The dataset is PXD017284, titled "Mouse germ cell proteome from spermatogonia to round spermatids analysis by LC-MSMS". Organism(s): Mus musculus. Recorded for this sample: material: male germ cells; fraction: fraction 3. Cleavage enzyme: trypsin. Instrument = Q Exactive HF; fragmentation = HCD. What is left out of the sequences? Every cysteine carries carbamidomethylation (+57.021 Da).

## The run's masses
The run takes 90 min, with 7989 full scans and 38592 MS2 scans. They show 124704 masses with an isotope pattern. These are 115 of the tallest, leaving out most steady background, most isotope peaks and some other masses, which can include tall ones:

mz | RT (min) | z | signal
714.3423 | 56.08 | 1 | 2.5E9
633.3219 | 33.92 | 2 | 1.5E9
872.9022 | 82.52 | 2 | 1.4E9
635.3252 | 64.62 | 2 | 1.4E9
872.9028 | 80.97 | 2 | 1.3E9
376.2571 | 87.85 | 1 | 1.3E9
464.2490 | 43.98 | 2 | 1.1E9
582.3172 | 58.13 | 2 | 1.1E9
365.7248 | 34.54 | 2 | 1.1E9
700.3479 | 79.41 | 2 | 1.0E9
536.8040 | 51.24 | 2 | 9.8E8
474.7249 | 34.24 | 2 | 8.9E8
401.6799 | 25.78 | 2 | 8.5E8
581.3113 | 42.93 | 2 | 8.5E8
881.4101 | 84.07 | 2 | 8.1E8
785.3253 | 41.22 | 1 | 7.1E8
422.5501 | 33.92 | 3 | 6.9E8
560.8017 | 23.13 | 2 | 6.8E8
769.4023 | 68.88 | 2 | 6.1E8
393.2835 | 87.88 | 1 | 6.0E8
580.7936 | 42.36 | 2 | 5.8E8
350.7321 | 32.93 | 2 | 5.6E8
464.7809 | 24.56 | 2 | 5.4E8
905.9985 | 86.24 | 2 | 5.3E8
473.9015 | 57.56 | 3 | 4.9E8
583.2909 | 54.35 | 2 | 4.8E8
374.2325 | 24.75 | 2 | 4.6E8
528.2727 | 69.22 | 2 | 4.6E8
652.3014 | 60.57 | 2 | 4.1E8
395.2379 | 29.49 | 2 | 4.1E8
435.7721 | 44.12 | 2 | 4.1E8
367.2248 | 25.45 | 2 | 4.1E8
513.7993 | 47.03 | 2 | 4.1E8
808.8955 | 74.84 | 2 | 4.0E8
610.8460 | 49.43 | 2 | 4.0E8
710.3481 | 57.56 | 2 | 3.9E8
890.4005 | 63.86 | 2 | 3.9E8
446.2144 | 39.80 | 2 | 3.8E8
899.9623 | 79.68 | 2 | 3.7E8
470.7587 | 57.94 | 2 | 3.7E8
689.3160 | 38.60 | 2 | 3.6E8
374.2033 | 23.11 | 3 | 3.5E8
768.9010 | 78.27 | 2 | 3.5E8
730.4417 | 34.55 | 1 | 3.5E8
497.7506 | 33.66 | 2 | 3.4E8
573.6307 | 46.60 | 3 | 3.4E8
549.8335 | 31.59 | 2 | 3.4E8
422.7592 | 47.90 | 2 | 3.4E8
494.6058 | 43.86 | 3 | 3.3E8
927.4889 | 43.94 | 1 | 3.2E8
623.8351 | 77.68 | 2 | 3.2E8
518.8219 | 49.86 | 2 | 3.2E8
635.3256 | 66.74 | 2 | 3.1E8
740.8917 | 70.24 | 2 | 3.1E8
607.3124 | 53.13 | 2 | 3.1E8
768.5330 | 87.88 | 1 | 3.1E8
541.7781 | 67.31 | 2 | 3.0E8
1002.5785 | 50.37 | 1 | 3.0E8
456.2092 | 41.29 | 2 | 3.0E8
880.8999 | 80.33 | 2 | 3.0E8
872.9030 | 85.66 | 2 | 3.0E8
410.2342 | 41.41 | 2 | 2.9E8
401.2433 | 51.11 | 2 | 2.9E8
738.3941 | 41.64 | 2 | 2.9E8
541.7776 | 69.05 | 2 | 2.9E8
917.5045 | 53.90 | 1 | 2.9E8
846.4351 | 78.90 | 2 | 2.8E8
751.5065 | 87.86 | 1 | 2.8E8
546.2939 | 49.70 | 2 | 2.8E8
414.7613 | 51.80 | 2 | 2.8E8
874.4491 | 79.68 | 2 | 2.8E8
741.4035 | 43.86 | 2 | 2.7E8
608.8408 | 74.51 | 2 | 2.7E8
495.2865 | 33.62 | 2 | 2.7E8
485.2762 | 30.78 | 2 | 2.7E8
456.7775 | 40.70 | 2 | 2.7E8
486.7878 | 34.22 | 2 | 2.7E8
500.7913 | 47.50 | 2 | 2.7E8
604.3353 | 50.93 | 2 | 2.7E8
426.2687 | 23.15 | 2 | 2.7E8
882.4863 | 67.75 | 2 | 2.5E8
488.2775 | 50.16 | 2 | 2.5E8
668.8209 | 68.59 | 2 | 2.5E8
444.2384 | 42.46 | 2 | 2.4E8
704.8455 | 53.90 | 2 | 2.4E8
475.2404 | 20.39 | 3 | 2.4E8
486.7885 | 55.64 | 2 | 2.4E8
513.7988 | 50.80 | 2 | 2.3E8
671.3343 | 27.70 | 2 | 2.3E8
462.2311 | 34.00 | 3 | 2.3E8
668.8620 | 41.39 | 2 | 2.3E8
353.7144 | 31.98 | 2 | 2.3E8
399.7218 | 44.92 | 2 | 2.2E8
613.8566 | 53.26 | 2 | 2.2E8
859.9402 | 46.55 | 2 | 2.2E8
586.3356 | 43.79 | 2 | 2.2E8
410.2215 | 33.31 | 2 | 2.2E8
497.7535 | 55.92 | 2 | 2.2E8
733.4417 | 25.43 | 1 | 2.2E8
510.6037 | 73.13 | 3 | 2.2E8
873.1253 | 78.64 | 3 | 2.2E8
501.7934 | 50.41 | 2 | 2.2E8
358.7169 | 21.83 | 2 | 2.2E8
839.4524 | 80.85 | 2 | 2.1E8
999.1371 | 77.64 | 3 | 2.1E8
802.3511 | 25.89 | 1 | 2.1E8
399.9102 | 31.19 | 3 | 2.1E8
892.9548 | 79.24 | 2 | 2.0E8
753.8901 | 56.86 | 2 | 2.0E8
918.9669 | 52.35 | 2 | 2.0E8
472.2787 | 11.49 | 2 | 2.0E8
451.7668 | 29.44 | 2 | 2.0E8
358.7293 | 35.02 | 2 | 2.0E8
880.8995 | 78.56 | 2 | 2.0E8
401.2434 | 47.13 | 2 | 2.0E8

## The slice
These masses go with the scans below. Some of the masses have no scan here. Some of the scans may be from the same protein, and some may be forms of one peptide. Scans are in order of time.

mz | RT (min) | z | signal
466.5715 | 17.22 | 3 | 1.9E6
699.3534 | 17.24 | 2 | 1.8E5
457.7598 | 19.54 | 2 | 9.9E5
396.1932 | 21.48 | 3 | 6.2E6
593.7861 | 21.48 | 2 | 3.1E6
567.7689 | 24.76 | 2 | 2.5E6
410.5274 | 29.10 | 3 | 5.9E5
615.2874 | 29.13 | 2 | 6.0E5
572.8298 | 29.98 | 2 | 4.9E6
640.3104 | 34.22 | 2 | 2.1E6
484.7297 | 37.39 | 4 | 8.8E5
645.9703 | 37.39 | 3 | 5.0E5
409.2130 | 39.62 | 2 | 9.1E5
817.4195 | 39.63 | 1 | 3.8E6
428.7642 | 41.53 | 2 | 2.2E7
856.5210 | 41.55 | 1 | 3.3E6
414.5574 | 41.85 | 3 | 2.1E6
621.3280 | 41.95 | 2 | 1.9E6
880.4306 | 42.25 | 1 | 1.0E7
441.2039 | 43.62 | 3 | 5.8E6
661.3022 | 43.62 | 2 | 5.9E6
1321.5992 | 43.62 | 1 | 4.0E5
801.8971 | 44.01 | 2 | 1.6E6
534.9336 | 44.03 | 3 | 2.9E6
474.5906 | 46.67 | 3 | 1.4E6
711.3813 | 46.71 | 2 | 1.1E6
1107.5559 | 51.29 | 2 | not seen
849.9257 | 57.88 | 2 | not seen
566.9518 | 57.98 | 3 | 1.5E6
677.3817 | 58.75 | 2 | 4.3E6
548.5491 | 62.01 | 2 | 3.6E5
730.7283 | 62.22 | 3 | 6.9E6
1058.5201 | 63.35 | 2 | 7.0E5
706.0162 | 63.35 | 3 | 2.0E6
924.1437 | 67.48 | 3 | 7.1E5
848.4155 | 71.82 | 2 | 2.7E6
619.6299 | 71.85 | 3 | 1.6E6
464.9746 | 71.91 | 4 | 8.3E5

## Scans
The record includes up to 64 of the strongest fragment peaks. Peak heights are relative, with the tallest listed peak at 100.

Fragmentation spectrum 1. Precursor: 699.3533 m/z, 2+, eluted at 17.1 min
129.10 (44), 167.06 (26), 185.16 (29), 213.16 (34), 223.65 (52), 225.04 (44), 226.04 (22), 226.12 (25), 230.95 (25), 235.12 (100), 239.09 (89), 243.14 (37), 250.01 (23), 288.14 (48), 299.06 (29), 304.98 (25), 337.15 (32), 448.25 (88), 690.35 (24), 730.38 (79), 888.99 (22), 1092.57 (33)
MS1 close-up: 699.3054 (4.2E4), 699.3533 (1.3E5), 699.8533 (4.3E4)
Fragment ions: 448.25 is y4+; 730.38 is y7+ +PGQ; 1092.57 is y10+ +PHQ; 235.12 is b2+ +HP; 129.10 is y1-H2O+; 288.14 is b3-H2O+; 690.35 is prec-H2O++
Assignment: HPAPHQPGQPGFK, probability 0.90
Protein: Transducin-like enhancer protein 3 (Tle3, Q08122)

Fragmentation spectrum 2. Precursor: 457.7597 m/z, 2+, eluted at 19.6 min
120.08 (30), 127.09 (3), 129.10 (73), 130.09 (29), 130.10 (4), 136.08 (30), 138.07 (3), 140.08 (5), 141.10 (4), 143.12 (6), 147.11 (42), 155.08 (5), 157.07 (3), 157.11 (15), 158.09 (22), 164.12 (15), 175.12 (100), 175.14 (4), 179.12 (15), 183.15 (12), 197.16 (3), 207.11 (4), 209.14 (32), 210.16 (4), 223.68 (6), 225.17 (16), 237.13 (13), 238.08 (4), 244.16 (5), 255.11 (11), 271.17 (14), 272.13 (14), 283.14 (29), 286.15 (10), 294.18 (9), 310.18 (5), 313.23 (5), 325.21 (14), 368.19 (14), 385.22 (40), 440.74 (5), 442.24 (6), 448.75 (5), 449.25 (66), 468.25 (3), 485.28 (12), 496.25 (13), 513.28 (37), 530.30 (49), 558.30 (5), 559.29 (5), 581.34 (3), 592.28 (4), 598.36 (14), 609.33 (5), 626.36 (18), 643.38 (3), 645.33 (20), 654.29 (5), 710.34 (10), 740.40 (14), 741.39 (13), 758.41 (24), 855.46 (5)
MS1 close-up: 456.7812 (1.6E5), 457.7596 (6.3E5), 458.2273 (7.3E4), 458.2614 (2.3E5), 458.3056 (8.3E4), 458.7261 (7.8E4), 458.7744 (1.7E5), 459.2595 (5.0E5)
Fragment ions: 175.12 is y1+ +R; 530.30 is y5+; 645.33 is y6+ +D; 758.41 is y7+ +L; 385.22 is b3+ +RLD; 442.24 is b4+ +G; 513.28 is b5+ +A; 626.36 is b6+ +L; 740.40 is b7+ +N; 157.11 is y1-H2O+; 158.09 is y1-NH3+; 272.13 is y2-NH3+; 741.39 is y7-NH3+; 368.19 is b3-NH3+; 496.25 is b5-NH3+; 609.33 is b6-NH3+; 485.28 is a5+; 598.36 is a6+; 448.75 is prec-H2O++; 449.25 is prec-NH3++
Assignment: RLDGALNR, probability 0.40 / RLDGAINR, probability 0.40 / RIDQLNR, probability 0.20
Protein: Phosphorylase b kinase regulatory subunit alpha, skeletal muscle isoform (Phka1, P18826) (or a close relative), if the peptide is right

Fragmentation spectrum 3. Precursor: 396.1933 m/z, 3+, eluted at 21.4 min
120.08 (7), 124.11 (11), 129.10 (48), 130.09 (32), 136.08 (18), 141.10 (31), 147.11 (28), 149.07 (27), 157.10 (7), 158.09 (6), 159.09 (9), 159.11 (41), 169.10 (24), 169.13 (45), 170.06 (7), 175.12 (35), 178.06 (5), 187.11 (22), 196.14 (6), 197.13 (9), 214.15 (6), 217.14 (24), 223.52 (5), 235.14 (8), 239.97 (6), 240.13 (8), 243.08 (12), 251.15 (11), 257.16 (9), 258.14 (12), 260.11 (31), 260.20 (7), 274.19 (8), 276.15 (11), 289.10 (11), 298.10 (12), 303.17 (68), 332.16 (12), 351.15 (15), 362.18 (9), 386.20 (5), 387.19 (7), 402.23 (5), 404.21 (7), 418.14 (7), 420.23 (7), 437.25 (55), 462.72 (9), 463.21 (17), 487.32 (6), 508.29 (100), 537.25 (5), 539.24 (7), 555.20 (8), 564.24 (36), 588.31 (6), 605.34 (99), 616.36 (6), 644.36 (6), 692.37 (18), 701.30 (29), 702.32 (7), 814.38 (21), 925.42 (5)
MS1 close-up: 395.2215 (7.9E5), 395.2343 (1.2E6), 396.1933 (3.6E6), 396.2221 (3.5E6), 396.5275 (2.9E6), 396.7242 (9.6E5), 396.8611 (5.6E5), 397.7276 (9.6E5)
Fragment ions: 147.11 is y1+ +K; 276.15 is y2+ +E; 404.21 is y3+ +Q; 564.24 is y4+ +C; 701.30 is y5+ +H; 351.15 is y5++; 814.38 is y6+ +L; 537.25 is y8++ +MQ; 129.10 is y1-H2O+; 130.09 is y1-NH3+; 258.14 is y2-H2O+; 386.20 is y3-H2O+; 387.19 is y3-NH3+; 925.42 is y7-NH3+; 462.72 is y7-H2O++; 463.21 is y7-NH3++; 217.14 is a2+; 418.14 is internal CQE; 539.24 is internal QLHC; 555.20 is internal HCQE
Assignment: IMQLHCQEK, probability 0.99
Protein: Synaptonemal complex central element protein 1 (Syce1, Q9D495)

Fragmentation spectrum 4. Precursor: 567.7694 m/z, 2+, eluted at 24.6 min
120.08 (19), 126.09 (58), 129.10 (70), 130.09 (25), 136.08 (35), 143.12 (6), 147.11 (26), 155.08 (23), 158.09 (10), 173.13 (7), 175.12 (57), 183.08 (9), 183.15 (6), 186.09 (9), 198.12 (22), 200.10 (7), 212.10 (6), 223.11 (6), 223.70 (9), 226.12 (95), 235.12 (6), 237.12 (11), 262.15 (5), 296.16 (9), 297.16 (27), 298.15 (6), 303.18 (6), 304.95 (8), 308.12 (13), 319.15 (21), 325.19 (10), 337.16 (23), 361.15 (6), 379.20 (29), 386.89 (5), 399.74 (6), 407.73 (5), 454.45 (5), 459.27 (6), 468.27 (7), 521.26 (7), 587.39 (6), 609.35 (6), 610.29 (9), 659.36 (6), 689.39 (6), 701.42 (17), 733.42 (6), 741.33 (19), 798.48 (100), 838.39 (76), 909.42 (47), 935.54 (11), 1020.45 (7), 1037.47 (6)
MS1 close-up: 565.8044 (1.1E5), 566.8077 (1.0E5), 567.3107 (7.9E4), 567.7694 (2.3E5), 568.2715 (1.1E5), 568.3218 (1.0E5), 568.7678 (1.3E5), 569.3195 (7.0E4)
Fragment ions: 175.12 is y1+ +R; 303.18 is y2+ +Q; 610.29 is y5+ +GSY; 741.33 is y6+ +M; 838.39 is y7+ +P; 909.42 is y8+ +A; 1037.47 is y9+ +Q; 226.12 is b2+ +PQ; 297.16 is b3+ +A; 158.09 is y1-NH3+; 1020.45 is y9-NH3+; 198.12 is a2+; 308.12 is internal GSY; 136.08 is immonium Y
Assignment: PQAPMGSYQR, probability 0.99
Protein: Nuclear receptor coactivator 5 (Ncoa5, Q91W39)

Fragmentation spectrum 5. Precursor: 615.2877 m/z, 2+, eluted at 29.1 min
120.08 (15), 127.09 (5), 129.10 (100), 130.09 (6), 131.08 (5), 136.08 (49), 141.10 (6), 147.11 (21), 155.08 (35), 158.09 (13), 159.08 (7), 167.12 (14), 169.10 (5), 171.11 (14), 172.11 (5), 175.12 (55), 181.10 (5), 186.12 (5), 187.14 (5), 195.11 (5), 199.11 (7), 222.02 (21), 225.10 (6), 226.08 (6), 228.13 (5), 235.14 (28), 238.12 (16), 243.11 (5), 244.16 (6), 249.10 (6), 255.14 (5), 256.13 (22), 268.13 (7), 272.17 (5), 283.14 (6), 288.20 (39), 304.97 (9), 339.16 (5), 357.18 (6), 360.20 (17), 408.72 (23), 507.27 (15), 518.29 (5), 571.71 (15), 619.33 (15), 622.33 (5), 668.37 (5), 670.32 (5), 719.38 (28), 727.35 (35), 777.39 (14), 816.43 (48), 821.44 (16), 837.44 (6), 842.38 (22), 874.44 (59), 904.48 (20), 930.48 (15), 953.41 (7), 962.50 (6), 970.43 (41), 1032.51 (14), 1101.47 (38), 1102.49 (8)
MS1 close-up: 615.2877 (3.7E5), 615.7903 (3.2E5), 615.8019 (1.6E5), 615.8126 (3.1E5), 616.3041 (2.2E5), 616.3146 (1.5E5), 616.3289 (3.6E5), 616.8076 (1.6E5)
Fragment ions: 175.12 is y1+ +R; 360.20 is y4+ +GGA; 507.27 is y5+ +F; 670.32 is y6+ +Y; 727.35 is y7+ +G; 842.38 is y8+ +D; 970.43 is y9+ +Q; 1101.47 is y10+ +M; 158.09 is y1-NH3+; 953.41 is y9-NH3+; 243.11 is b2-NH3+; 120.08 is immonium F; 136.08 is immonium Y
Assignment: KMQDGYFGGAR, probability 0.99
Protein: Phosphorylase b kinase regulatory subunit alpha, skeletal muscle isoform (Phka1, P18826)

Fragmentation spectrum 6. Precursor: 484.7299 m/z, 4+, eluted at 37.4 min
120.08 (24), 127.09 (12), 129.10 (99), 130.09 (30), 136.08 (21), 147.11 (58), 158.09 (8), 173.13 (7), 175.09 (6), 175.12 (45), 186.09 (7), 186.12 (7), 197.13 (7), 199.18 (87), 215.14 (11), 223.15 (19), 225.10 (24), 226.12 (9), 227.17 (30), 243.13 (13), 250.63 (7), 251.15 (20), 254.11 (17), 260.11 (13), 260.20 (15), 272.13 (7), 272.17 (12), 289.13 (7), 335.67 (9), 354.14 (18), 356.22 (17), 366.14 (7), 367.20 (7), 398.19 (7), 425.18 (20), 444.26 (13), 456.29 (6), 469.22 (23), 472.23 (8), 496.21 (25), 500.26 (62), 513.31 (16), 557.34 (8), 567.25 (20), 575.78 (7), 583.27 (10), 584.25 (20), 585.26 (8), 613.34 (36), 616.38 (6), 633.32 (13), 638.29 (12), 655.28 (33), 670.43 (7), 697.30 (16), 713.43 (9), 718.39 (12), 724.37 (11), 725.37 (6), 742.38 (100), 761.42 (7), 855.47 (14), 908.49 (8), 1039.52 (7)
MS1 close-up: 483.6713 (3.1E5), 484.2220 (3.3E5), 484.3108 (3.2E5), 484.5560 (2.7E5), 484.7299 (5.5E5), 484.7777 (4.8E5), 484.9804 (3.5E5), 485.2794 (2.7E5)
Fragment ions: 147.11 is y1+ +K; 633.32 is y5+; 761.42 is y6+ +K; 908.49 is y7+ +F; 1039.52 is y8+ +M; 225.10 is b2+ +SH; 354.14 is b3+ +E; 425.18 is b4+ +A; 496.21 is b5+ +A; 567.25 is b6+ +A; 638.29 is b7+ +A; 129.10 is y1-H2O+; 130.09 is y1-NH3+; 575.78 is y9-NH3++; 120.08 is immonium F
Assignment: SHEAAAAMQMFKDENKK, probability 0.99
Protein: Synaptonemal complex central element protein 1 (Syce1, Q9D495)

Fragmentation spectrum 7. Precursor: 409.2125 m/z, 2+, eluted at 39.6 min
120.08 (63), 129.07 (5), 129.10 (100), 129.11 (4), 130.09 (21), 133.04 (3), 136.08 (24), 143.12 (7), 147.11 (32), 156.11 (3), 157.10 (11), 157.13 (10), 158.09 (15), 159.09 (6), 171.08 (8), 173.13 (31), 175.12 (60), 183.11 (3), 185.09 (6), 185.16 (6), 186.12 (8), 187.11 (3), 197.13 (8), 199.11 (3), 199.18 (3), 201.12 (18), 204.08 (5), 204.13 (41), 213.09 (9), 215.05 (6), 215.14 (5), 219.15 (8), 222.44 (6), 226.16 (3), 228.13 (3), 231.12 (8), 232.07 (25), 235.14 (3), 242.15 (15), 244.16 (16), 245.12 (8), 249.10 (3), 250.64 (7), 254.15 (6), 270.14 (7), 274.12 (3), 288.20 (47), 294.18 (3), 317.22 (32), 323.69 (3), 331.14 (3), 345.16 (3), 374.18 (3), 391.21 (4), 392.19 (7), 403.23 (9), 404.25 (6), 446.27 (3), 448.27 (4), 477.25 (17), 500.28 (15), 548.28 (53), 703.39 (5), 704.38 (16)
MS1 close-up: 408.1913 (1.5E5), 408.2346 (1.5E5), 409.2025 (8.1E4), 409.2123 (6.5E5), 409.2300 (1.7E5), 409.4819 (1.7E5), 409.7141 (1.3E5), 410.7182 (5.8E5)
Fragment ions: 147.11 is y1+ +K; 204.13 is y2+ +G; 317.22 is y3+ +L; 477.25 is y4+ +C; 548.28 is y5+ +A; 704.38 is y7+ +GV; 171.08 is b2+ +(+42.01)-AG; 270.14 is b3+ +V; 129.10 is y1-H2O+; 130.09 is y1-NH3+; 186.12 is y2-H2O+; 187.11 is y2-NH3+; 242.15 is a3+; 228.13 is internal GVA; 331.14 is internal VAC; 345.16 is internal ACL; 133.04 is immonium C(cam)
Assignment: (+42.01)-AGVACLGK, probability 0.99
Protein: NF-kappa-B inhibitor beta (Nfkbib, Q60778)

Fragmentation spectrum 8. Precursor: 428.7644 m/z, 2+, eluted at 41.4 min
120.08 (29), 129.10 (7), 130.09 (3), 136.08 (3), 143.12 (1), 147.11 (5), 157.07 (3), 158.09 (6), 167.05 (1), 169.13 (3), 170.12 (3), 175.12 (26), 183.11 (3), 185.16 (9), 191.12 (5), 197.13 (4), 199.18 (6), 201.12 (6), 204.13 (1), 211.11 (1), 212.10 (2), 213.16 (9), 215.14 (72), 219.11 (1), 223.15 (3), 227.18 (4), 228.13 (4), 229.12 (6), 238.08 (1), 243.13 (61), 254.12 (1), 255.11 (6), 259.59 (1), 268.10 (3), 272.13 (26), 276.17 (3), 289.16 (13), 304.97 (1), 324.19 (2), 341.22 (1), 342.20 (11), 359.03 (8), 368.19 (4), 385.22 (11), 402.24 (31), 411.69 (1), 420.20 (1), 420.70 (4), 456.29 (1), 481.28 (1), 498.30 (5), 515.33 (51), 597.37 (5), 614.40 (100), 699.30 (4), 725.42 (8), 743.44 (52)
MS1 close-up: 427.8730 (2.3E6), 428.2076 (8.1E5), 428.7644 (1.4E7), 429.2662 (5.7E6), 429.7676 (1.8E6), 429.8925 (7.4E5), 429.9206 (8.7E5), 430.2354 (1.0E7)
Fragment ions: 175.12 is y1+ +R; 289.16 is y2+ +N; 402.24 is y3+ +I; 515.33 is y4+ +L; 614.40 is y5+ +V; 743.44 is y6+ +E; 243.13 is b2+ +IE; 342.20 is b3+ +V; 158.09 is y1-NH3+; 272.13 is y2-NH3+; 385.22 is y3-NH3+; 498.30 is y4-NH3+; 597.37 is y5-NH3+; 725.42 is y6-H2O+; 324.19 is b3-H2O+; 215.14 is a2+; 185.16 is internal VL-CO; 199.18 is internal LI-CO; 201.12 is internal EV-CO; 211.11 is internal EV-H2O; 213.16 is internal VL; 227.18 is internal LI; 228.13 is internal IN; 229.12 is internal EV; 341.22 is internal LIN
Assignment: IEVLINR, probability 0.99
Protein: Synaptonemal complex central element protein 1 (Syce1, Q9D495)

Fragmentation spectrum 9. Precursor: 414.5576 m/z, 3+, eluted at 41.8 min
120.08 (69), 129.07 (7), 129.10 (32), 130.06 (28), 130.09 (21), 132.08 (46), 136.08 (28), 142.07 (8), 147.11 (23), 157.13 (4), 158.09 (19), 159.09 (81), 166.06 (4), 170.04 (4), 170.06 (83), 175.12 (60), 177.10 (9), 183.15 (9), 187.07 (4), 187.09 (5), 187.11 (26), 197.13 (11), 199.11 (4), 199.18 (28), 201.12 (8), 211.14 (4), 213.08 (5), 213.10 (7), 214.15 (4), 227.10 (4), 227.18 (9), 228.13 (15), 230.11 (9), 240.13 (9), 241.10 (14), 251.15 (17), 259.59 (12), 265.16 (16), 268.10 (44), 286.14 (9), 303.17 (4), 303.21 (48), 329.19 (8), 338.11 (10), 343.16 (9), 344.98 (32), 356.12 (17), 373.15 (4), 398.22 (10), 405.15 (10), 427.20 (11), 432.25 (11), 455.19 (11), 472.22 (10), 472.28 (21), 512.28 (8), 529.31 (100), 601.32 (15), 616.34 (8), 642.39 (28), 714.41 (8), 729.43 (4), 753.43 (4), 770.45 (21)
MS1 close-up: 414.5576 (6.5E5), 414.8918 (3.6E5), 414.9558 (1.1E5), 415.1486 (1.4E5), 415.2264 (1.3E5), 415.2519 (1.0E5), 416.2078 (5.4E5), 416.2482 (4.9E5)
Fragment ions: 175.12 is y1+ +R; 303.21 is y2+ +K; 432.25 is y3+ +E; 529.31 is y4+ +P; 265.16 is y4++; 642.39 is y5+ +L; 770.45 is y6+ +Q; 373.15 is b3+ +WAD; 472.22 is b4+ +V; 512.28 is y4-NH3+; 753.43 is y6-NH3+; 286.14 is internal ADV; 343.16 is internal DVQ; 159.09 is immonium W
Assignment: WADVQLPEKR, probability 0.99
Protein: Putative helicase MOV-10 (Mov10, P23249)

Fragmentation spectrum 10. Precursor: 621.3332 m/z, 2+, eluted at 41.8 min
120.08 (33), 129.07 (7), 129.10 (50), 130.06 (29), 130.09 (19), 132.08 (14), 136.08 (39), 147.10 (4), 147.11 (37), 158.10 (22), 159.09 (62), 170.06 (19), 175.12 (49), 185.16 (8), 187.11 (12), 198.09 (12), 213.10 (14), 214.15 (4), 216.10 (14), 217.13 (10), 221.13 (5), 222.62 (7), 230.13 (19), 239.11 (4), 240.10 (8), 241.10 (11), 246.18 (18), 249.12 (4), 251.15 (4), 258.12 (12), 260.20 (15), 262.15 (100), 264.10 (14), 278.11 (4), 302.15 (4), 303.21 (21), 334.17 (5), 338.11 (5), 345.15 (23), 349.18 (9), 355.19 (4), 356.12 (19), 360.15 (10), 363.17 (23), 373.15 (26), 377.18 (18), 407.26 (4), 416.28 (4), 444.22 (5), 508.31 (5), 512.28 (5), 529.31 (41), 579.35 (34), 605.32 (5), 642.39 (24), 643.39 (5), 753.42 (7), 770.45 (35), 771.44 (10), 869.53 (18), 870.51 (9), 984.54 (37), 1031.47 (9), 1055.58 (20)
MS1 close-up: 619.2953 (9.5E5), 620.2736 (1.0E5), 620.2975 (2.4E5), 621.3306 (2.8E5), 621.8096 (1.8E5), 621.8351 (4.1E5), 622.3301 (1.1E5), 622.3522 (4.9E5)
Same neutral mass as scan 9, in a different charge state and at about the same time. Shared peaks include that scan's b3+, y1+, y2+, y4+, y5+ and y6+.
Fragment ions: 175.12 is y1+ +R; 303.21 is y2+ +K; 529.31 is y4+ +PE; 642.39 is y5+ +L; 770.45 is y6+ +Q; 869.53 is y7+ +V; 984.54 is y8+ +D; 1055.58 is y9+ +A; 258.12 is b2+ +WA; 373.15 is b3+ +D; 158.10 is y1-NH3+; 512.28 is y4-NH3+; 753.42 is y6-NH3+; 230.13 is a2+; 345.15 is a3+; 355.19 is internal PEK; 159.09 is immonium W
Assignment: WADVQLPEKR, probability 0.99
Protein: Putative helicase MOV-10 (Mov10, P23249)

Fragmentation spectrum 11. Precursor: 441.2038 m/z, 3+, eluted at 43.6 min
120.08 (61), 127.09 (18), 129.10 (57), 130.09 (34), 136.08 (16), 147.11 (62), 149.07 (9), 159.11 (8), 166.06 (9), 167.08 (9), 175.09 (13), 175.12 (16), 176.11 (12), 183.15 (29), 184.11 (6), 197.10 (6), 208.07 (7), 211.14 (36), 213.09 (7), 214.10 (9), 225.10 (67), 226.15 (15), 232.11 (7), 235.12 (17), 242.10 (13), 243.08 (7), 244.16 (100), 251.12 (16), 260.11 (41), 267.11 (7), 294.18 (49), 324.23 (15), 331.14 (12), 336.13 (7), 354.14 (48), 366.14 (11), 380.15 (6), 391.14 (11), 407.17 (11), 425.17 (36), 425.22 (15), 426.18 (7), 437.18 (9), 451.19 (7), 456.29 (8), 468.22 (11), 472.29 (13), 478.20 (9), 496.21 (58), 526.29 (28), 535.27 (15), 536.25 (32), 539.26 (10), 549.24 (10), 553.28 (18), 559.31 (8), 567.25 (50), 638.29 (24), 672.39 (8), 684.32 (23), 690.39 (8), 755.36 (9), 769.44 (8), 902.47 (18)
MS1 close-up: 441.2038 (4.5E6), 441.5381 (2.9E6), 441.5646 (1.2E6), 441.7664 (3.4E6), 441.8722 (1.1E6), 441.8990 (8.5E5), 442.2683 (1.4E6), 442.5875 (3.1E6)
Against scan 6, the neutral mass is about 614.30 Da lighter. Shared peaks include scan 6's b2+, b3+, b5+, b6+, b7+ and y1+. Shifted by that mass: scan 6's y7+ to 294.18 (y2+ here), y8+ to 425.22 (y3+ here).
Fragment ions: 147.11 is y1+ +K; 294.18 is y2+ +F; 425.22 is y3+ +M; 553.28 is y4+ +Q; 684.32 is y5+ +M; 755.36 is y6+ +A; 225.10 is b2+ +SH; 354.14 is b3+ +E; 496.21 is b5+ +AA; 567.25 is b6+ +A; 638.29 is b7+ +A; 129.10 is y1-H2O+; 130.09 is y1-NH3+; 535.27 is y4-H2O+; 536.25 is y4-NH3+; 336.13 is b3-H2O+; 478.20 is b5-H2O+; 549.24 is b6-H2O+; 197.10 is a2+; 468.22 is a5+; 539.26 is a6+; 232.11 is internal MQ-CO; 260.11 is internal MQ; 267.11 is internal HE; 331.14 is internal AMQ; 391.14 is internal MQM; 407.17 is internal QMF; 120.08 is immonium F
Assignment: SHEAAAAMQMFK, probability 0.99
Protein: Synaptonemal complex central element protein 1 (Syce1, Q9D495)

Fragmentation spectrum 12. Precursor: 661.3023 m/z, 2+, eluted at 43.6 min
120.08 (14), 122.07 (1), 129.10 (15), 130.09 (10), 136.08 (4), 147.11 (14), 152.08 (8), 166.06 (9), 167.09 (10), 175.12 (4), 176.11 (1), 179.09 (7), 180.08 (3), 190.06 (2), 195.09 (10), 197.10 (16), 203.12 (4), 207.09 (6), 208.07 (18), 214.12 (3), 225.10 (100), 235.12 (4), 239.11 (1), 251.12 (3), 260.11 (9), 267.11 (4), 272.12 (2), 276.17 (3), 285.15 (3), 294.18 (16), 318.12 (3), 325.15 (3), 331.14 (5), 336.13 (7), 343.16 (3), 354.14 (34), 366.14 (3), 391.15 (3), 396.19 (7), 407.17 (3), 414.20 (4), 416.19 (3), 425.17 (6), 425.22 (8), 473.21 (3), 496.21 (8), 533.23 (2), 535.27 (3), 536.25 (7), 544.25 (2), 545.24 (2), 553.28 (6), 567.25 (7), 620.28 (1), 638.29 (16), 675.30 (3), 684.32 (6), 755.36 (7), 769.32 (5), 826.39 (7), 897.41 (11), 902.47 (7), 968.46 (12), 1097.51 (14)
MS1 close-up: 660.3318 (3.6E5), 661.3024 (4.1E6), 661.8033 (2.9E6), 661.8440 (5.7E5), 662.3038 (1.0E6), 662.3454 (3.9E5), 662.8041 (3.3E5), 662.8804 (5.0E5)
The same neutral mass as scan 11, at another charge and at about the same time. Shared peaks include that scan's b6+, b7+, y1+, y2+, y3+, y4+, y5+ and y6+.
Fragment ions: 147.11 is y1+ +K; 294.18 is y2+ +F; 425.22 is y3+ +M; 553.28 is y4+ +Q; 684.32 is y5+ +M; 755.36 is y6+ +A; 826.39 is y7+ +A; 897.41 is y8+ +A; 968.46 is y9+ +A; 1097.51 is y10+ +E; 225.10 is b2+ +SH; 354.14 is b3+ +E; 425.17 is b4+ +A; 496.21 is b5+ +A; 567.25 is b6+ +A; 638.29 is b7+ +A; 769.32 is b8+ +M; 129.10 is y1-H2O+; 130.09 is y1-NH3+; 276.17 is y2-H2O+; 535.27 is y4-H2O+; 536.25 is y4-NH3+; 207.09 is b2-H2O+; 336.13 is b3-H2O+; 407.17 is b4-H2O+; 620.28 is b7-H2O+; 197.10 is a2+; 214.12 is internal AAA; 239.11 is internal HE-CO; 260.11 is internal MQ; 267.11 is internal HE; 272.12 is internal EAA; 285.15 is internal AAAA; 331.14 is internal AMQ; 343.16 is internal EAAA; 391.15 is internal MQM; 120.08 is immonium F
Assignment: SHEAAAAMQMFK, probability 0.99
Protein: Synaptonemal complex central element protein 1 (Syce1, Q9D495)

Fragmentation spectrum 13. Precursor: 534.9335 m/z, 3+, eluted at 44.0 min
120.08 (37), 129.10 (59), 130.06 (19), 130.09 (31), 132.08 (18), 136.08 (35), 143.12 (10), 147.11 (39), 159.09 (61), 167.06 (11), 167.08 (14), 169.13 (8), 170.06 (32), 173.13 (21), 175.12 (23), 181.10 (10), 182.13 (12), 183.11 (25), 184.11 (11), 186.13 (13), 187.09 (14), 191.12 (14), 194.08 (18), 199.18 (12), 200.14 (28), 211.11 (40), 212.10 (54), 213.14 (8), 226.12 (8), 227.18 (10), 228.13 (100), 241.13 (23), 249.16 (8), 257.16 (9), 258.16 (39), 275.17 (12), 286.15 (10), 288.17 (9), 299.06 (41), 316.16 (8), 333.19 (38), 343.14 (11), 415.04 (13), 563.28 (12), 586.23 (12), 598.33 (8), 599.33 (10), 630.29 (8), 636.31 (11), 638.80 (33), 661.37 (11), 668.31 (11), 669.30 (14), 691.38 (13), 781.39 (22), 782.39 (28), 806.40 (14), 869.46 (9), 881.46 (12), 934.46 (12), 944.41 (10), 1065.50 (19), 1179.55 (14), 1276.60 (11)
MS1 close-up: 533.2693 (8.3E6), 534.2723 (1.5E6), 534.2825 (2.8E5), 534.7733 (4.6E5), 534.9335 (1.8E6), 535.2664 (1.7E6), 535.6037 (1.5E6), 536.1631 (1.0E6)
Fragment ions: 147.11 is y1+ +K; 333.19 is y2+ +W; 563.28 is y4+ +TE; 691.38 is y5+ +K; 806.40 is y6+ +D; 934.46 is y7+ +Q; 1065.50 is y8+ +M; 1179.55 is y9+ +N; 1276.60 is y10+ +P; 638.80 is y10++; 228.13 is b2+ +VQ; 129.10 is y1-H2O+; 130.09 is y1-NH3+; 316.16 is y2-NH3+; 630.29 is y10-NH3++; 211.11 is b2-NH3+; 200.14 is a2+; 343.14 is internal PNM; 586.23 is internal PNMQD; 159.09 is immonium W
Assignment: VQVPNMQDKTEWK, probability 0.99
Protein: Splicing factor 3A subunit 1 (Sf3a1, Q8K4Z5)

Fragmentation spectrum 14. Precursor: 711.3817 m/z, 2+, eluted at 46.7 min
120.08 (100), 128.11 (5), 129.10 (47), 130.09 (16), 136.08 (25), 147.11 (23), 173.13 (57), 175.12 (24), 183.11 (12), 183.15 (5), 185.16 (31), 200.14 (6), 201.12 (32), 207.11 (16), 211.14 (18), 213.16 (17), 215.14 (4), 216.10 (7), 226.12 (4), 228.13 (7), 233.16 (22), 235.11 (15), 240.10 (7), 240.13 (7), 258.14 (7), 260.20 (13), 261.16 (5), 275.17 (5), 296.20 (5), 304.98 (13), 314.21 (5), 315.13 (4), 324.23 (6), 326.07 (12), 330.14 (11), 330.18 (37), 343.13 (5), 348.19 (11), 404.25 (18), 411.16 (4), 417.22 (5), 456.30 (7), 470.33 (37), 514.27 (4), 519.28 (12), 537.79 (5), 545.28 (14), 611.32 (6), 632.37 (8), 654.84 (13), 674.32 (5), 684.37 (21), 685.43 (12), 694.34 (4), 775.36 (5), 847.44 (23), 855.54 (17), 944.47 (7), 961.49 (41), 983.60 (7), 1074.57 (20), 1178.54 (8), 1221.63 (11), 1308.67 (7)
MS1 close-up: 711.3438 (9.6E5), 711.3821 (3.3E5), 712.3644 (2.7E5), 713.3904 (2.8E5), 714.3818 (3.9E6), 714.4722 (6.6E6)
Fragment ions: 147.11 is y1+ +K; 404.25 is y3+ +KE; 519.28 is y4+ +D; 632.37 is y5+ +I; 847.44 is y7+ +SQ; 961.49 is y8+ +N; 1074.57 is y9+ +L; 537.79 is y9++; 1221.63 is y10+ +F; 611.32 is y10++; 1308.67 is y11+ +S; 654.84 is y11++; 201.12 is b2+ +IS; 348.19 is b3+ +F; 129.10 is y1-H2O+; 130.09 is y1-NH3+; 258.14 is y2-H2O+; 944.47 is y8-NH3+; 183.11 is b2-H2O+; 330.18 is b3-H2O+; 173.13 is a2+; 200.14 is internal LN-CO; 207.11 is internal SF-CO; 216.10 is internal SQ; 228.13 is internal LN; 233.16 is internal FL-CO; 235.11 is internal SF; 261.16 is internal FL; 330.14 is internal NSQ; 120.08 is immonium F
Assignment: ISFLNSQIDKEK, probability 0.99
Protein: Synaptonemal complex central element protein 1 (Syce1, Q9D495)

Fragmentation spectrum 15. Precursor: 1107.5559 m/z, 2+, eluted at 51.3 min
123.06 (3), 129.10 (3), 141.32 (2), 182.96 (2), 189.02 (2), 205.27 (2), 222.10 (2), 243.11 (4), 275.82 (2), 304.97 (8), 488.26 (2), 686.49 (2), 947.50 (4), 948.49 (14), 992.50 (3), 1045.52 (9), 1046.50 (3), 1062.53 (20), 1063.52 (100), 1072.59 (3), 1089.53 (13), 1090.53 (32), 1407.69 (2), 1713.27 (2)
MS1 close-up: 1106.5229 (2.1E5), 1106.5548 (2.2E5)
Fragment ions: -
Assignment: unknown

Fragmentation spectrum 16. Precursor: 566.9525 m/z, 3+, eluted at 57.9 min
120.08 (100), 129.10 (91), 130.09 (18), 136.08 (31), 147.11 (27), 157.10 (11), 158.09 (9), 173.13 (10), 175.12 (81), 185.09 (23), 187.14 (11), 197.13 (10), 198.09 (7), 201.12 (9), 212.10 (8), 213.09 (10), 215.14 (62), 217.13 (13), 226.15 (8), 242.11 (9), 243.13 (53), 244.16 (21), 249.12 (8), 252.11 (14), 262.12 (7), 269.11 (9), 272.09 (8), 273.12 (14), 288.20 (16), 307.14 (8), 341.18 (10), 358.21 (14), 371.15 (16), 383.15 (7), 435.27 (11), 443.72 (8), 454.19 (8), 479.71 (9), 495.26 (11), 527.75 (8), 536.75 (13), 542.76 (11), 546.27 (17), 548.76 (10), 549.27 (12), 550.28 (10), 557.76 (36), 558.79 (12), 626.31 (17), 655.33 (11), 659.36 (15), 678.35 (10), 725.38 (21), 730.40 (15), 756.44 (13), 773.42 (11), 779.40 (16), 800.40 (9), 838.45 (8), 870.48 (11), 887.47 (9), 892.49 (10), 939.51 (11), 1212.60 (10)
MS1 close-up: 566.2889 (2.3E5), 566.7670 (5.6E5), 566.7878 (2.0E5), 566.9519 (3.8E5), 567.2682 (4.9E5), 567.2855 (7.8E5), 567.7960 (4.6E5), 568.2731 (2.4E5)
Fragment ions: 147.11 is y1+ +K; 244.16 is y2+ +P; 358.21 is y3+ +N; 495.26 is y4+ +H; 626.31 is y5+ +M; 725.38 is y6+ +V; 838.45 is y7+ +I; 939.51 is y8+ +T; 1212.60 is y11+ +SGE; 655.33 is y12++ +P; 243.13 is b2+ +LE; 129.10 is y1-H2O+; 130.09 is y1-NH3+; 226.15 is y2-H2O+; 341.18 is y3-NH3+; 215.14 is a2+; 242.11 is internal PSG; 371.15 is internal PSGE; 383.15 is internal MHN; 120.08 is immonium F
Assignment: LEFPSGETIVMHNPK, probability 0.99
Protein: SEC23-interacting protein (Sec23ip, Q6NZC7)
Probable second peptide in the scan: QNLTQDLFR (2+), giving 175.12 is y1+; 435.27 is y3+; 678.35 is y5+; 779.40 is y6+; 892.49 is y7+

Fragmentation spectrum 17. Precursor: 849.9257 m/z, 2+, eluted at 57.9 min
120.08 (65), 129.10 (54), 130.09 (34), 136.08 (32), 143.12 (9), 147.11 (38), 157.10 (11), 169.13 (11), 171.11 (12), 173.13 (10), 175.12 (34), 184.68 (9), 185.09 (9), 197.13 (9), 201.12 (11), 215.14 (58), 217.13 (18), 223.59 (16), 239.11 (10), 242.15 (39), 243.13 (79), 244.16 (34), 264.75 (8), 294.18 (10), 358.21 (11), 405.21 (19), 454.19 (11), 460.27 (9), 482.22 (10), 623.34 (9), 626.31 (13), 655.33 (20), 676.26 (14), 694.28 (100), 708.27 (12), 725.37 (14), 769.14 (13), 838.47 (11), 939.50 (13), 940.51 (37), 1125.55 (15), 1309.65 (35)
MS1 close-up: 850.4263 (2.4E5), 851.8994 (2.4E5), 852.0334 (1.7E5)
Same neutral mass as scan 16, at another charge and at about the same time. The peaks in common include scan 16's y1+, y2+, y3+, y5+, y6+, y7+, y8+ and y12++.
Fragment ions: 147.11 is y1+ +K; 244.16 is y2+ +P; 358.21 is y3+ +N; 626.31 is y5+ +MH; 725.37 is y6+ +V; 838.47 is y7+ +I; 939.50 is y8+ +T; 1125.55 is y10+ +GE; 1309.65 is y12+ +PS; 655.33 is y12++; 243.13 is b2+ +LE; 129.10 is y1-H2O+; 130.09 is y1-NH3+; 215.14 is a2+; 157.10 is internal PS-CO; 185.09 is internal PS; 482.22 is internal VMHN; 120.08 is immonium F
Assignment: LEFPSGETIVMHNPK, probability 0.99
Protein: SEC23-interacting protein (Sec23ip, Q6NZC7)

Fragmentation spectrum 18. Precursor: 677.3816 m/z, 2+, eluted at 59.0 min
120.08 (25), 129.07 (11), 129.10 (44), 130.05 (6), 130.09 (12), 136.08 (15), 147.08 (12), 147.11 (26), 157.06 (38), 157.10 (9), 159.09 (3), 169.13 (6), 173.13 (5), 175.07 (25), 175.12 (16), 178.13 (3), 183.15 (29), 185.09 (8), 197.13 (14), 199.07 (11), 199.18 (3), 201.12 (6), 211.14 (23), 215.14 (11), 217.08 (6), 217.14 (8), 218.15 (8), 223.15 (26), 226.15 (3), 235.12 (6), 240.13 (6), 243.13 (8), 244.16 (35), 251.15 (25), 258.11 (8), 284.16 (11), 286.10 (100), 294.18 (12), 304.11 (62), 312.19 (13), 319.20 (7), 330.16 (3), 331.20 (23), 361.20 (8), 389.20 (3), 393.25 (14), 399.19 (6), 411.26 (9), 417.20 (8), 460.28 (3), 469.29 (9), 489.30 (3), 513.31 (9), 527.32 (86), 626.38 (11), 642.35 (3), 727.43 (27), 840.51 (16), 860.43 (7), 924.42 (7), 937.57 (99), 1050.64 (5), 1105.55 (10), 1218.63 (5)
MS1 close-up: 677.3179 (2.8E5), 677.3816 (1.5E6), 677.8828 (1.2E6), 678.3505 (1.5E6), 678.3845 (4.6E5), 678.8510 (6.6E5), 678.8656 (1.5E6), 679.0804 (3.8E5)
Fragment ions: 147.11 is y1+ +K; 244.16 is y2+ +P; 331.20 is y3+ +S; 527.32 is y5+ +PV; 626.38 is y6+ +V; 727.43 is y7+ +T; 840.51 is y8+ +L; 937.57 is y9+ +P; 469.29 is y9++; 1050.64 is y10+ +L; 175.07 is b2+ +SS; 304.11 is b3+ +E; 417.20 is b4+ +L; 129.10 is y1-H2O+; 130.09 is y1-NH3+; 226.15 is y2-H2O+; 460.28 is y9-H2O++; 157.06 is b2-H2O+; 286.10 is b3-H2O+; 399.19 is b4-H2O+; 147.08 is a2+; 389.20 is a4+; 157.10 is internal SP-CO; 169.13 is internal VP-CO; 173.13 is internal TV-CO; 183.15 is internal LP-CO; 185.09 is internal SP; 197.13 is internal VP; 199.07 is internal SE-H2O; 201.12 is internal TV; 211.14 is internal LP; 215.14 is internal LT; 217.08 is internal SE; 243.13 is internal EL; 284.16 is internal PVS; 294.18 is internal PLT-H2O; 312.19 is internal PLT; 330.16 is internal SEL; 411.26 is internal PLTV
Assignment: SSELPLTVPVSPK, probability 0.99
Protein: Targeting protein for Xklp2 (Tpx2, A2APB8)
Probable second peptide in the scan: HLQDLMEGLTAK (2+), giving 218.15 is y2+; 251.15 is b2+; 319.20 is y3+; 489.30 is y5+; 924.42 is b8+; 1105.55 is y10+; 1218.63 is y11+

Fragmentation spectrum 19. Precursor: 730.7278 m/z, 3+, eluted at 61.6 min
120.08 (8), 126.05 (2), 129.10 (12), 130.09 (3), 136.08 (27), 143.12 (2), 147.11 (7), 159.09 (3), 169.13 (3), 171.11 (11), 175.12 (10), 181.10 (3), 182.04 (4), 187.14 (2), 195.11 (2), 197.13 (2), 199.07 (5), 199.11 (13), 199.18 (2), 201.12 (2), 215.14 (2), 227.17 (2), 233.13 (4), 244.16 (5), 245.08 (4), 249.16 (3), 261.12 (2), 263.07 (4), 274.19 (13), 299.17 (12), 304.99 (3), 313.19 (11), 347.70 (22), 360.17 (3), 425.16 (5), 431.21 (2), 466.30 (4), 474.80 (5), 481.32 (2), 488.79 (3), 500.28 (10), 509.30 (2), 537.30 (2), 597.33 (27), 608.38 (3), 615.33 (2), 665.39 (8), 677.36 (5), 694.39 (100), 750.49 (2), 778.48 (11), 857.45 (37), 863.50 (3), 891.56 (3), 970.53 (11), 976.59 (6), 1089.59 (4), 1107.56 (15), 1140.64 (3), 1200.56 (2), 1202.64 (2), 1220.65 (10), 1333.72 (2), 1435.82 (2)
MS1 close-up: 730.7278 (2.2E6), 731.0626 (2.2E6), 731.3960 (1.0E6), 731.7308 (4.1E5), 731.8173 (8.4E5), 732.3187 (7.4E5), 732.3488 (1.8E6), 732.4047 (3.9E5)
Fragment ions: 175.12 is y1+ +R; 274.19 is y2+ +V; 500.28 is y4+ +PE; 597.33 is y5+ +P; 299.17 is y5++; 694.39 is y6+ +P; 347.70 is y6++; 857.45 is y7+ +Y; 970.53 is y8+ +I; 1140.64 is y10+ +GI; 1435.82 is y13+ +PVV; 245.08 is b2+ +ED; 1107.56 is b11+; 1220.65 is b12+ +I; 1333.72 is b13+ +I; 677.36 is y6-NH3+; 425.16 is b4-H2O+; 1202.64 is b12-H2O+; 143.12 is internal GI-CO; 169.13 is internal PV-CO; 171.11 is internal GI; 181.10 is internal PT-H2O; 195.11 is internal PP; 197.13 is internal PV; 199.11 is internal PT; 199.18 is internal II-CO; 227.17 is internal II; 233.13 is internal YP-CO; 261.12 is internal YP; 313.19 is internal PSK; 466.30 is internal PVVGI; 608.38 is internal PSKPVV; 136.08 is immonium Y
Assignment: EDPTPSKPVVGIIYPPPEVR, probability 0.99
Protein: Splicing factor 3A subunit 1 (Sf3a1, Q8K4Z5)

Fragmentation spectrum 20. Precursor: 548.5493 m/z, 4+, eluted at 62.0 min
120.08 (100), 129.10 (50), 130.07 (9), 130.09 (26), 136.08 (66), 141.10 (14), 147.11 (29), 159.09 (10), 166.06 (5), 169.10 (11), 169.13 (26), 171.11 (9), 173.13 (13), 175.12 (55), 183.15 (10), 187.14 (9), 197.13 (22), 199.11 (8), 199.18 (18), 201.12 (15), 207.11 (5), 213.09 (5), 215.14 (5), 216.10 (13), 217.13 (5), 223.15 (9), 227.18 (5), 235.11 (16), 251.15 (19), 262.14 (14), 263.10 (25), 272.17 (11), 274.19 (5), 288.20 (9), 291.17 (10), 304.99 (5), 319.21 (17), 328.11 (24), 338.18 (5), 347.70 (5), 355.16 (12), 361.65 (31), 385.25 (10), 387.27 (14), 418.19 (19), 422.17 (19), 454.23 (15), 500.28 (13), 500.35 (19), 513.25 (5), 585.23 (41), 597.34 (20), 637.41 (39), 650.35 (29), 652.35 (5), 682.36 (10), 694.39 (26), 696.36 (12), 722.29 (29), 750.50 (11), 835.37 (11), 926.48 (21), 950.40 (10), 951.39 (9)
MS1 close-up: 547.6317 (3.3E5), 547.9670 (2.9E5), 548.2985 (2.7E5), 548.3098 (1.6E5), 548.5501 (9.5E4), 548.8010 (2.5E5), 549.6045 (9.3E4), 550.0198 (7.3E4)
Fragment ions: 175.12 is y1+ +R; 274.19 is y2+ +V; 500.28 is y4+ +PE; 597.34 is y5+ +P; 694.39 is y6+ +P; 347.70 is y6++; 418.19 is b8-NH3++; 136.08 is immonium Y
Assignment: EDPTPSKPVVGIIYPPPEVR picked at isotope +1, probability 0.90
Protein: Splicing factor 3A subunit 1 (Sf3a1, Q8K4Z5)

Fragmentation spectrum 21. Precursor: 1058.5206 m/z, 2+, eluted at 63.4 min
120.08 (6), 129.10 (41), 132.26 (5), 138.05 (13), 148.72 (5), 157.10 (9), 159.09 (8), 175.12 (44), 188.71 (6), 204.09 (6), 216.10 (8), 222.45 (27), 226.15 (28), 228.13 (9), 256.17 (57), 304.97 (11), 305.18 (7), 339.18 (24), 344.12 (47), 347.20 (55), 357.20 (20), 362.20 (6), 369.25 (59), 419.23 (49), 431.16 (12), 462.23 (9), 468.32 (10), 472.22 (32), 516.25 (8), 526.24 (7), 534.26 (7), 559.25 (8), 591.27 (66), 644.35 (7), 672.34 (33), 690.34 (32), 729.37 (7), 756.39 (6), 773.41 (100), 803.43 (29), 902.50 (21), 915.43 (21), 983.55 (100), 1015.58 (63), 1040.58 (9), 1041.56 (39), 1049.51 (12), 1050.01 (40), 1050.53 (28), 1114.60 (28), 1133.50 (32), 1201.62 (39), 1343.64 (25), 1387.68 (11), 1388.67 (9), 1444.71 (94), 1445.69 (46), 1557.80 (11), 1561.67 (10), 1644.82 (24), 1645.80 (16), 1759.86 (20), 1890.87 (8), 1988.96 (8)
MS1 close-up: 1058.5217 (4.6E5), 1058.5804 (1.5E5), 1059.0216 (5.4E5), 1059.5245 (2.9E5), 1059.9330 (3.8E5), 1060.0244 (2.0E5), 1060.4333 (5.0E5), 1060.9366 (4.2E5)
Fragment ions: 175.12 is y1+ +R; 347.20 is y3+ +TA; 462.23 is y4+ +D; 773.41 is y7+ +PTI; 983.55 is y9+ +PI; 1114.60 is y10+ +M; 1201.62 is y11+ +S; 1387.68 is y13+ +GE; 1444.71 is y14+ +G; 1557.80 is y15+ +I; 1644.82 is y16+ +S; 1759.86 is y17+ +D; 1890.87 is y18+ +M; 226.15 is b2+ +KP; 357.20 is b3+ +M; 472.22 is b4+ +D; 559.25 is b5+ +S; 672.34 is b6+ +I; 729.37 is b7+ +G; 915.43 is b9+ +GE; 1133.50 is b11+ +SM; 1343.64 is b13+ +PI; 756.39 is y7-NH3+; 339.18 is b3-H2O+; 644.35 is a6+; 1049.51 is prec-H2O++; 1050.01 is prec-NH3++; 228.13 is internal IGG; 344.12 is internal PMD; 431.16 is internal PMDS
Assignment: KPMDSIGGESMPIPTIDTAR, probability 0.99
Protein: Poly(A) polymerase gamma (Papolg, Q6PCL9)

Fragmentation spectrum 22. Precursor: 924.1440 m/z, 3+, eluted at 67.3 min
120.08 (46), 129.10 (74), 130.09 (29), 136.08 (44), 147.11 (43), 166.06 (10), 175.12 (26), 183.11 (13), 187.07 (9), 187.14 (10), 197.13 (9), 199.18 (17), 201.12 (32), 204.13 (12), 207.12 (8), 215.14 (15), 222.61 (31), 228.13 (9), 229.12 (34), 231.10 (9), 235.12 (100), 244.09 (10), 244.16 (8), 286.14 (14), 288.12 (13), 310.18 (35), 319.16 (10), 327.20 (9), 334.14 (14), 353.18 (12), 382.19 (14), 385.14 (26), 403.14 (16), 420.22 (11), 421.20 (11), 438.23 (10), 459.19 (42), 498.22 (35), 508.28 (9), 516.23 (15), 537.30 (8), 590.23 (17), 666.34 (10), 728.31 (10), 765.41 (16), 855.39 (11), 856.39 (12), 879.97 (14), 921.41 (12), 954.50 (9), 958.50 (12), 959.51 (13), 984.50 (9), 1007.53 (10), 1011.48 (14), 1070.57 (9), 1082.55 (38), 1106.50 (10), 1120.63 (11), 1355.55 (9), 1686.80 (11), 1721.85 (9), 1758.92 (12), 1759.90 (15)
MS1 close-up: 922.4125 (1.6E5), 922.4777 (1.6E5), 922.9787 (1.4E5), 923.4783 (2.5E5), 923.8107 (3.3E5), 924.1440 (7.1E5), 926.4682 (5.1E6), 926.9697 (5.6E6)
Fragment ions: 147.11 is y1+ +K; 310.18 is y2+ +Y; 438.23 is y3+ +Q; 537.30 is y4+ +V; 666.34 is y5+ +E; 765.41 is y6+ +V; 1007.53 is y8+ +NK; 1120.63 is y9+ +L; 1758.92 is y15+; 879.97 is y15++; 1070.57 is y18++ +PHF; 229.12 is b2+ +LD; 286.14 is b3+ +G; 516.23 is b5+ +ET; 129.10 is y1-H2O+; 130.09 is y1-NH3+; 421.20 is y3-NH3+; 498.22 is b5-H2O+; 201.12 is a2+; 288.12 is internal GET; 327.20 is internal VLN; 382.19 is internal PHF; 403.14 is internal DGET; 120.08 is immonium F; 136.08 is immonium Y
Assignment: LDGETIPHFPANQEVLNKVEVQYK picked at isotope +2, probability 0.99
Protein: Adenylosuccinate synthetase isozyme 2 (Adss2, P46664)

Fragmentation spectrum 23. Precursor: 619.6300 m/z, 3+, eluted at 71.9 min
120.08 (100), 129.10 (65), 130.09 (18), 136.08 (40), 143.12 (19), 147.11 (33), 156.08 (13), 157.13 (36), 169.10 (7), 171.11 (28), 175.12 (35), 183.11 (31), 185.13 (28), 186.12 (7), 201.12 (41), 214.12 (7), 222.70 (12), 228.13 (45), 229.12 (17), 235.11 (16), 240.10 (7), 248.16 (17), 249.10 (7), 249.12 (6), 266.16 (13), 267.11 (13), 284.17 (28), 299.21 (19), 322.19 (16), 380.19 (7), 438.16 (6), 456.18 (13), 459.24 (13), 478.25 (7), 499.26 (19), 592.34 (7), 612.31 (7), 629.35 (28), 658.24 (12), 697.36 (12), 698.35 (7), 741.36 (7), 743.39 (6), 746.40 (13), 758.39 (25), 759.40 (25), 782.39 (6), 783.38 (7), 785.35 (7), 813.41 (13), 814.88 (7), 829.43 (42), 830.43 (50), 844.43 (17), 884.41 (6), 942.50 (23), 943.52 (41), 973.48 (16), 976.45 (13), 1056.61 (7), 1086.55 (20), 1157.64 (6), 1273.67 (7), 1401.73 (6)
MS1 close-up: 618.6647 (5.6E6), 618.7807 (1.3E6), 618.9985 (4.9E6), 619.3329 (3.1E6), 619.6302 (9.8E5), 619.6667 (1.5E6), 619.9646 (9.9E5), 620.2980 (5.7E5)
Fragment ions: 147.11 is y1+ +K; 284.17 is y2+ +H; 499.26 is y4+ +SQ; 743.39 is y6+ +LM; 844.43 is y7+ +T; 973.48 is y8+ +E; 1086.55 is y9+ +L; 612.31 is y10++ +H; 741.36 is y12++ +EE; 814.88 is y13++ +F; 229.12 is b2+ +LD; 884.41 is b7+; 129.10 is y1-H2O+; 130.09 is y1-NH3+; 266.16 is y2-H2O+; 201.12 is a2+; 380.19 is internal EHL; 120.08 is immonium F
Assignment: LDFEEHLETLMSQHK, probability 0.99
Protein: Synaptonemal complex central element protein 1 (Syce1, Q9D495)
Probable second peptide in the scan: IGGVQQDTILAEGLHFR (3+), giving 171.11 is b2+; 175.12 is y1+; 228.13 is b3+; 322.19 is y2+; 459.24 is y3+; 629.35 is y5+; 698.35 is b7+; 758.39 is y6+; 829.43 is y7+

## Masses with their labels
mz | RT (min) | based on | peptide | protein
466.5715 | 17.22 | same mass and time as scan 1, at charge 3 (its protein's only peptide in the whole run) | HPAPHQPGQPGFK | Tle3 (rests on one peptide)
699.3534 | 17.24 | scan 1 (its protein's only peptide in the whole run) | HPAPHQPGQPGFK | Tle3 (rests on one peptide)
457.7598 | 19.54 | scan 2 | RLDGALNR (only a guess) | Phka1 (or a close relative), if the peptide is right
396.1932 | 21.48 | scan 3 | IMQLHCQEK | Syce1
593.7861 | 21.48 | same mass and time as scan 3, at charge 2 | IMQLHCQEK | Syce1
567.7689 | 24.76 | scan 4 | PQAPMGSYQR | Ncoa5
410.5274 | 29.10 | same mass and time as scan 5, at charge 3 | KMQDGYFGGAR | Phka1
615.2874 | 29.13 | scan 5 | KMQDGYFGGAR | Phka1
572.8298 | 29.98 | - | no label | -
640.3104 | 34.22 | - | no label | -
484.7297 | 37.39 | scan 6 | SHEAAAAMQMFKDENKK | Syce1
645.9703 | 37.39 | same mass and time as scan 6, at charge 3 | SHEAAAAMQMFKDENKK | Syce1
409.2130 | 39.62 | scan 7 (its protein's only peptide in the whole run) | (+42.01)-AGVACLGK | Nfkbib (rests on one peptide)
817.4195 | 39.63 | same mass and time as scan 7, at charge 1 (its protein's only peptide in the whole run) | (+42.01)-AGVACLGK | Nfkbib (rests on one peptide)
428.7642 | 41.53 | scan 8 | IEVLINR | Syce1
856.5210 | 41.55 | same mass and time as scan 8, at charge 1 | IEVLINR | Syce1
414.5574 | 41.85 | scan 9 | WADVQLPEKR | Mov10
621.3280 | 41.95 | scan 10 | WADVQLPEKR | Mov10
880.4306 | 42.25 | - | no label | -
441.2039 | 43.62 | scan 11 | SHEAAAAMQMFK | Syce1
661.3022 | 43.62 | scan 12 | SHEAAAAMQMFK | Syce1
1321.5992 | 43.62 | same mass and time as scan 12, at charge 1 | SHEAAAAMQMFK | Syce1
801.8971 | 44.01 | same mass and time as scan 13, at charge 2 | VQVPNMQDKTEWK | Sf3a1
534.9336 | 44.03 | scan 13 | VQVPNMQDKTEWK | Sf3a1
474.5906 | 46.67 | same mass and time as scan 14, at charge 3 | ISFLNSQIDKEK | Syce1
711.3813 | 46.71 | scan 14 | ISFLNSQIDKEK | Syce1
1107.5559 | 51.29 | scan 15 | no label | -
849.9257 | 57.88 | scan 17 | LEFPSGETIVMHNPK | Sec23ip
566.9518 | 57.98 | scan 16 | LEFPSGETIVMHNPK | Sec23ip
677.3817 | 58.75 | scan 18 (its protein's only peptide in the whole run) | SSELPLTVPVSPK | Tpx2 (rests on one peptide)
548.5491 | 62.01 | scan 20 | EDPTPSKPVVGIIYPPPEVR picked at isotope +1 | Sf3a1
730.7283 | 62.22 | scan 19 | EDPTPSKPVVGIIYPPPEVR | Sf3a1
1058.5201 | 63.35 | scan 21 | KPMDSIGGESMPIPTIDTAR | Papolg
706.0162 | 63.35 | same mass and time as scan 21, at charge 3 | KPMDSIGGESMPIPTIDTAR | Papolg
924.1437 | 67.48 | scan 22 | LDGETIPHFPANQEVLNKVEVQYK picked at isotope +2 | Adss2
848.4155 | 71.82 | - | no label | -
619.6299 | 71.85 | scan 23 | LDFEEHLETLMSQHK | Syce1
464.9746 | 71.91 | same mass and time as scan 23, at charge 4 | LDFEEHLETLMSQHK | Syce1

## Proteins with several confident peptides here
- Scans 3, 6, 8, 11, 12, 14 and 23: 6 peptides of Synaptonemal complex central element protein 1 (Syce1, Q9D495). These scans cover residues 55-61, 113-121, 139-150, 158-172 and 235-251 of its 329 residues.
- Scans 13, 19 and 20: 2 peptides of Splicing factor 3A subunit 1 (Sf3a1, Q8K4Z5). These scans cover residues 31-50 and 707-719 of its 791 residues.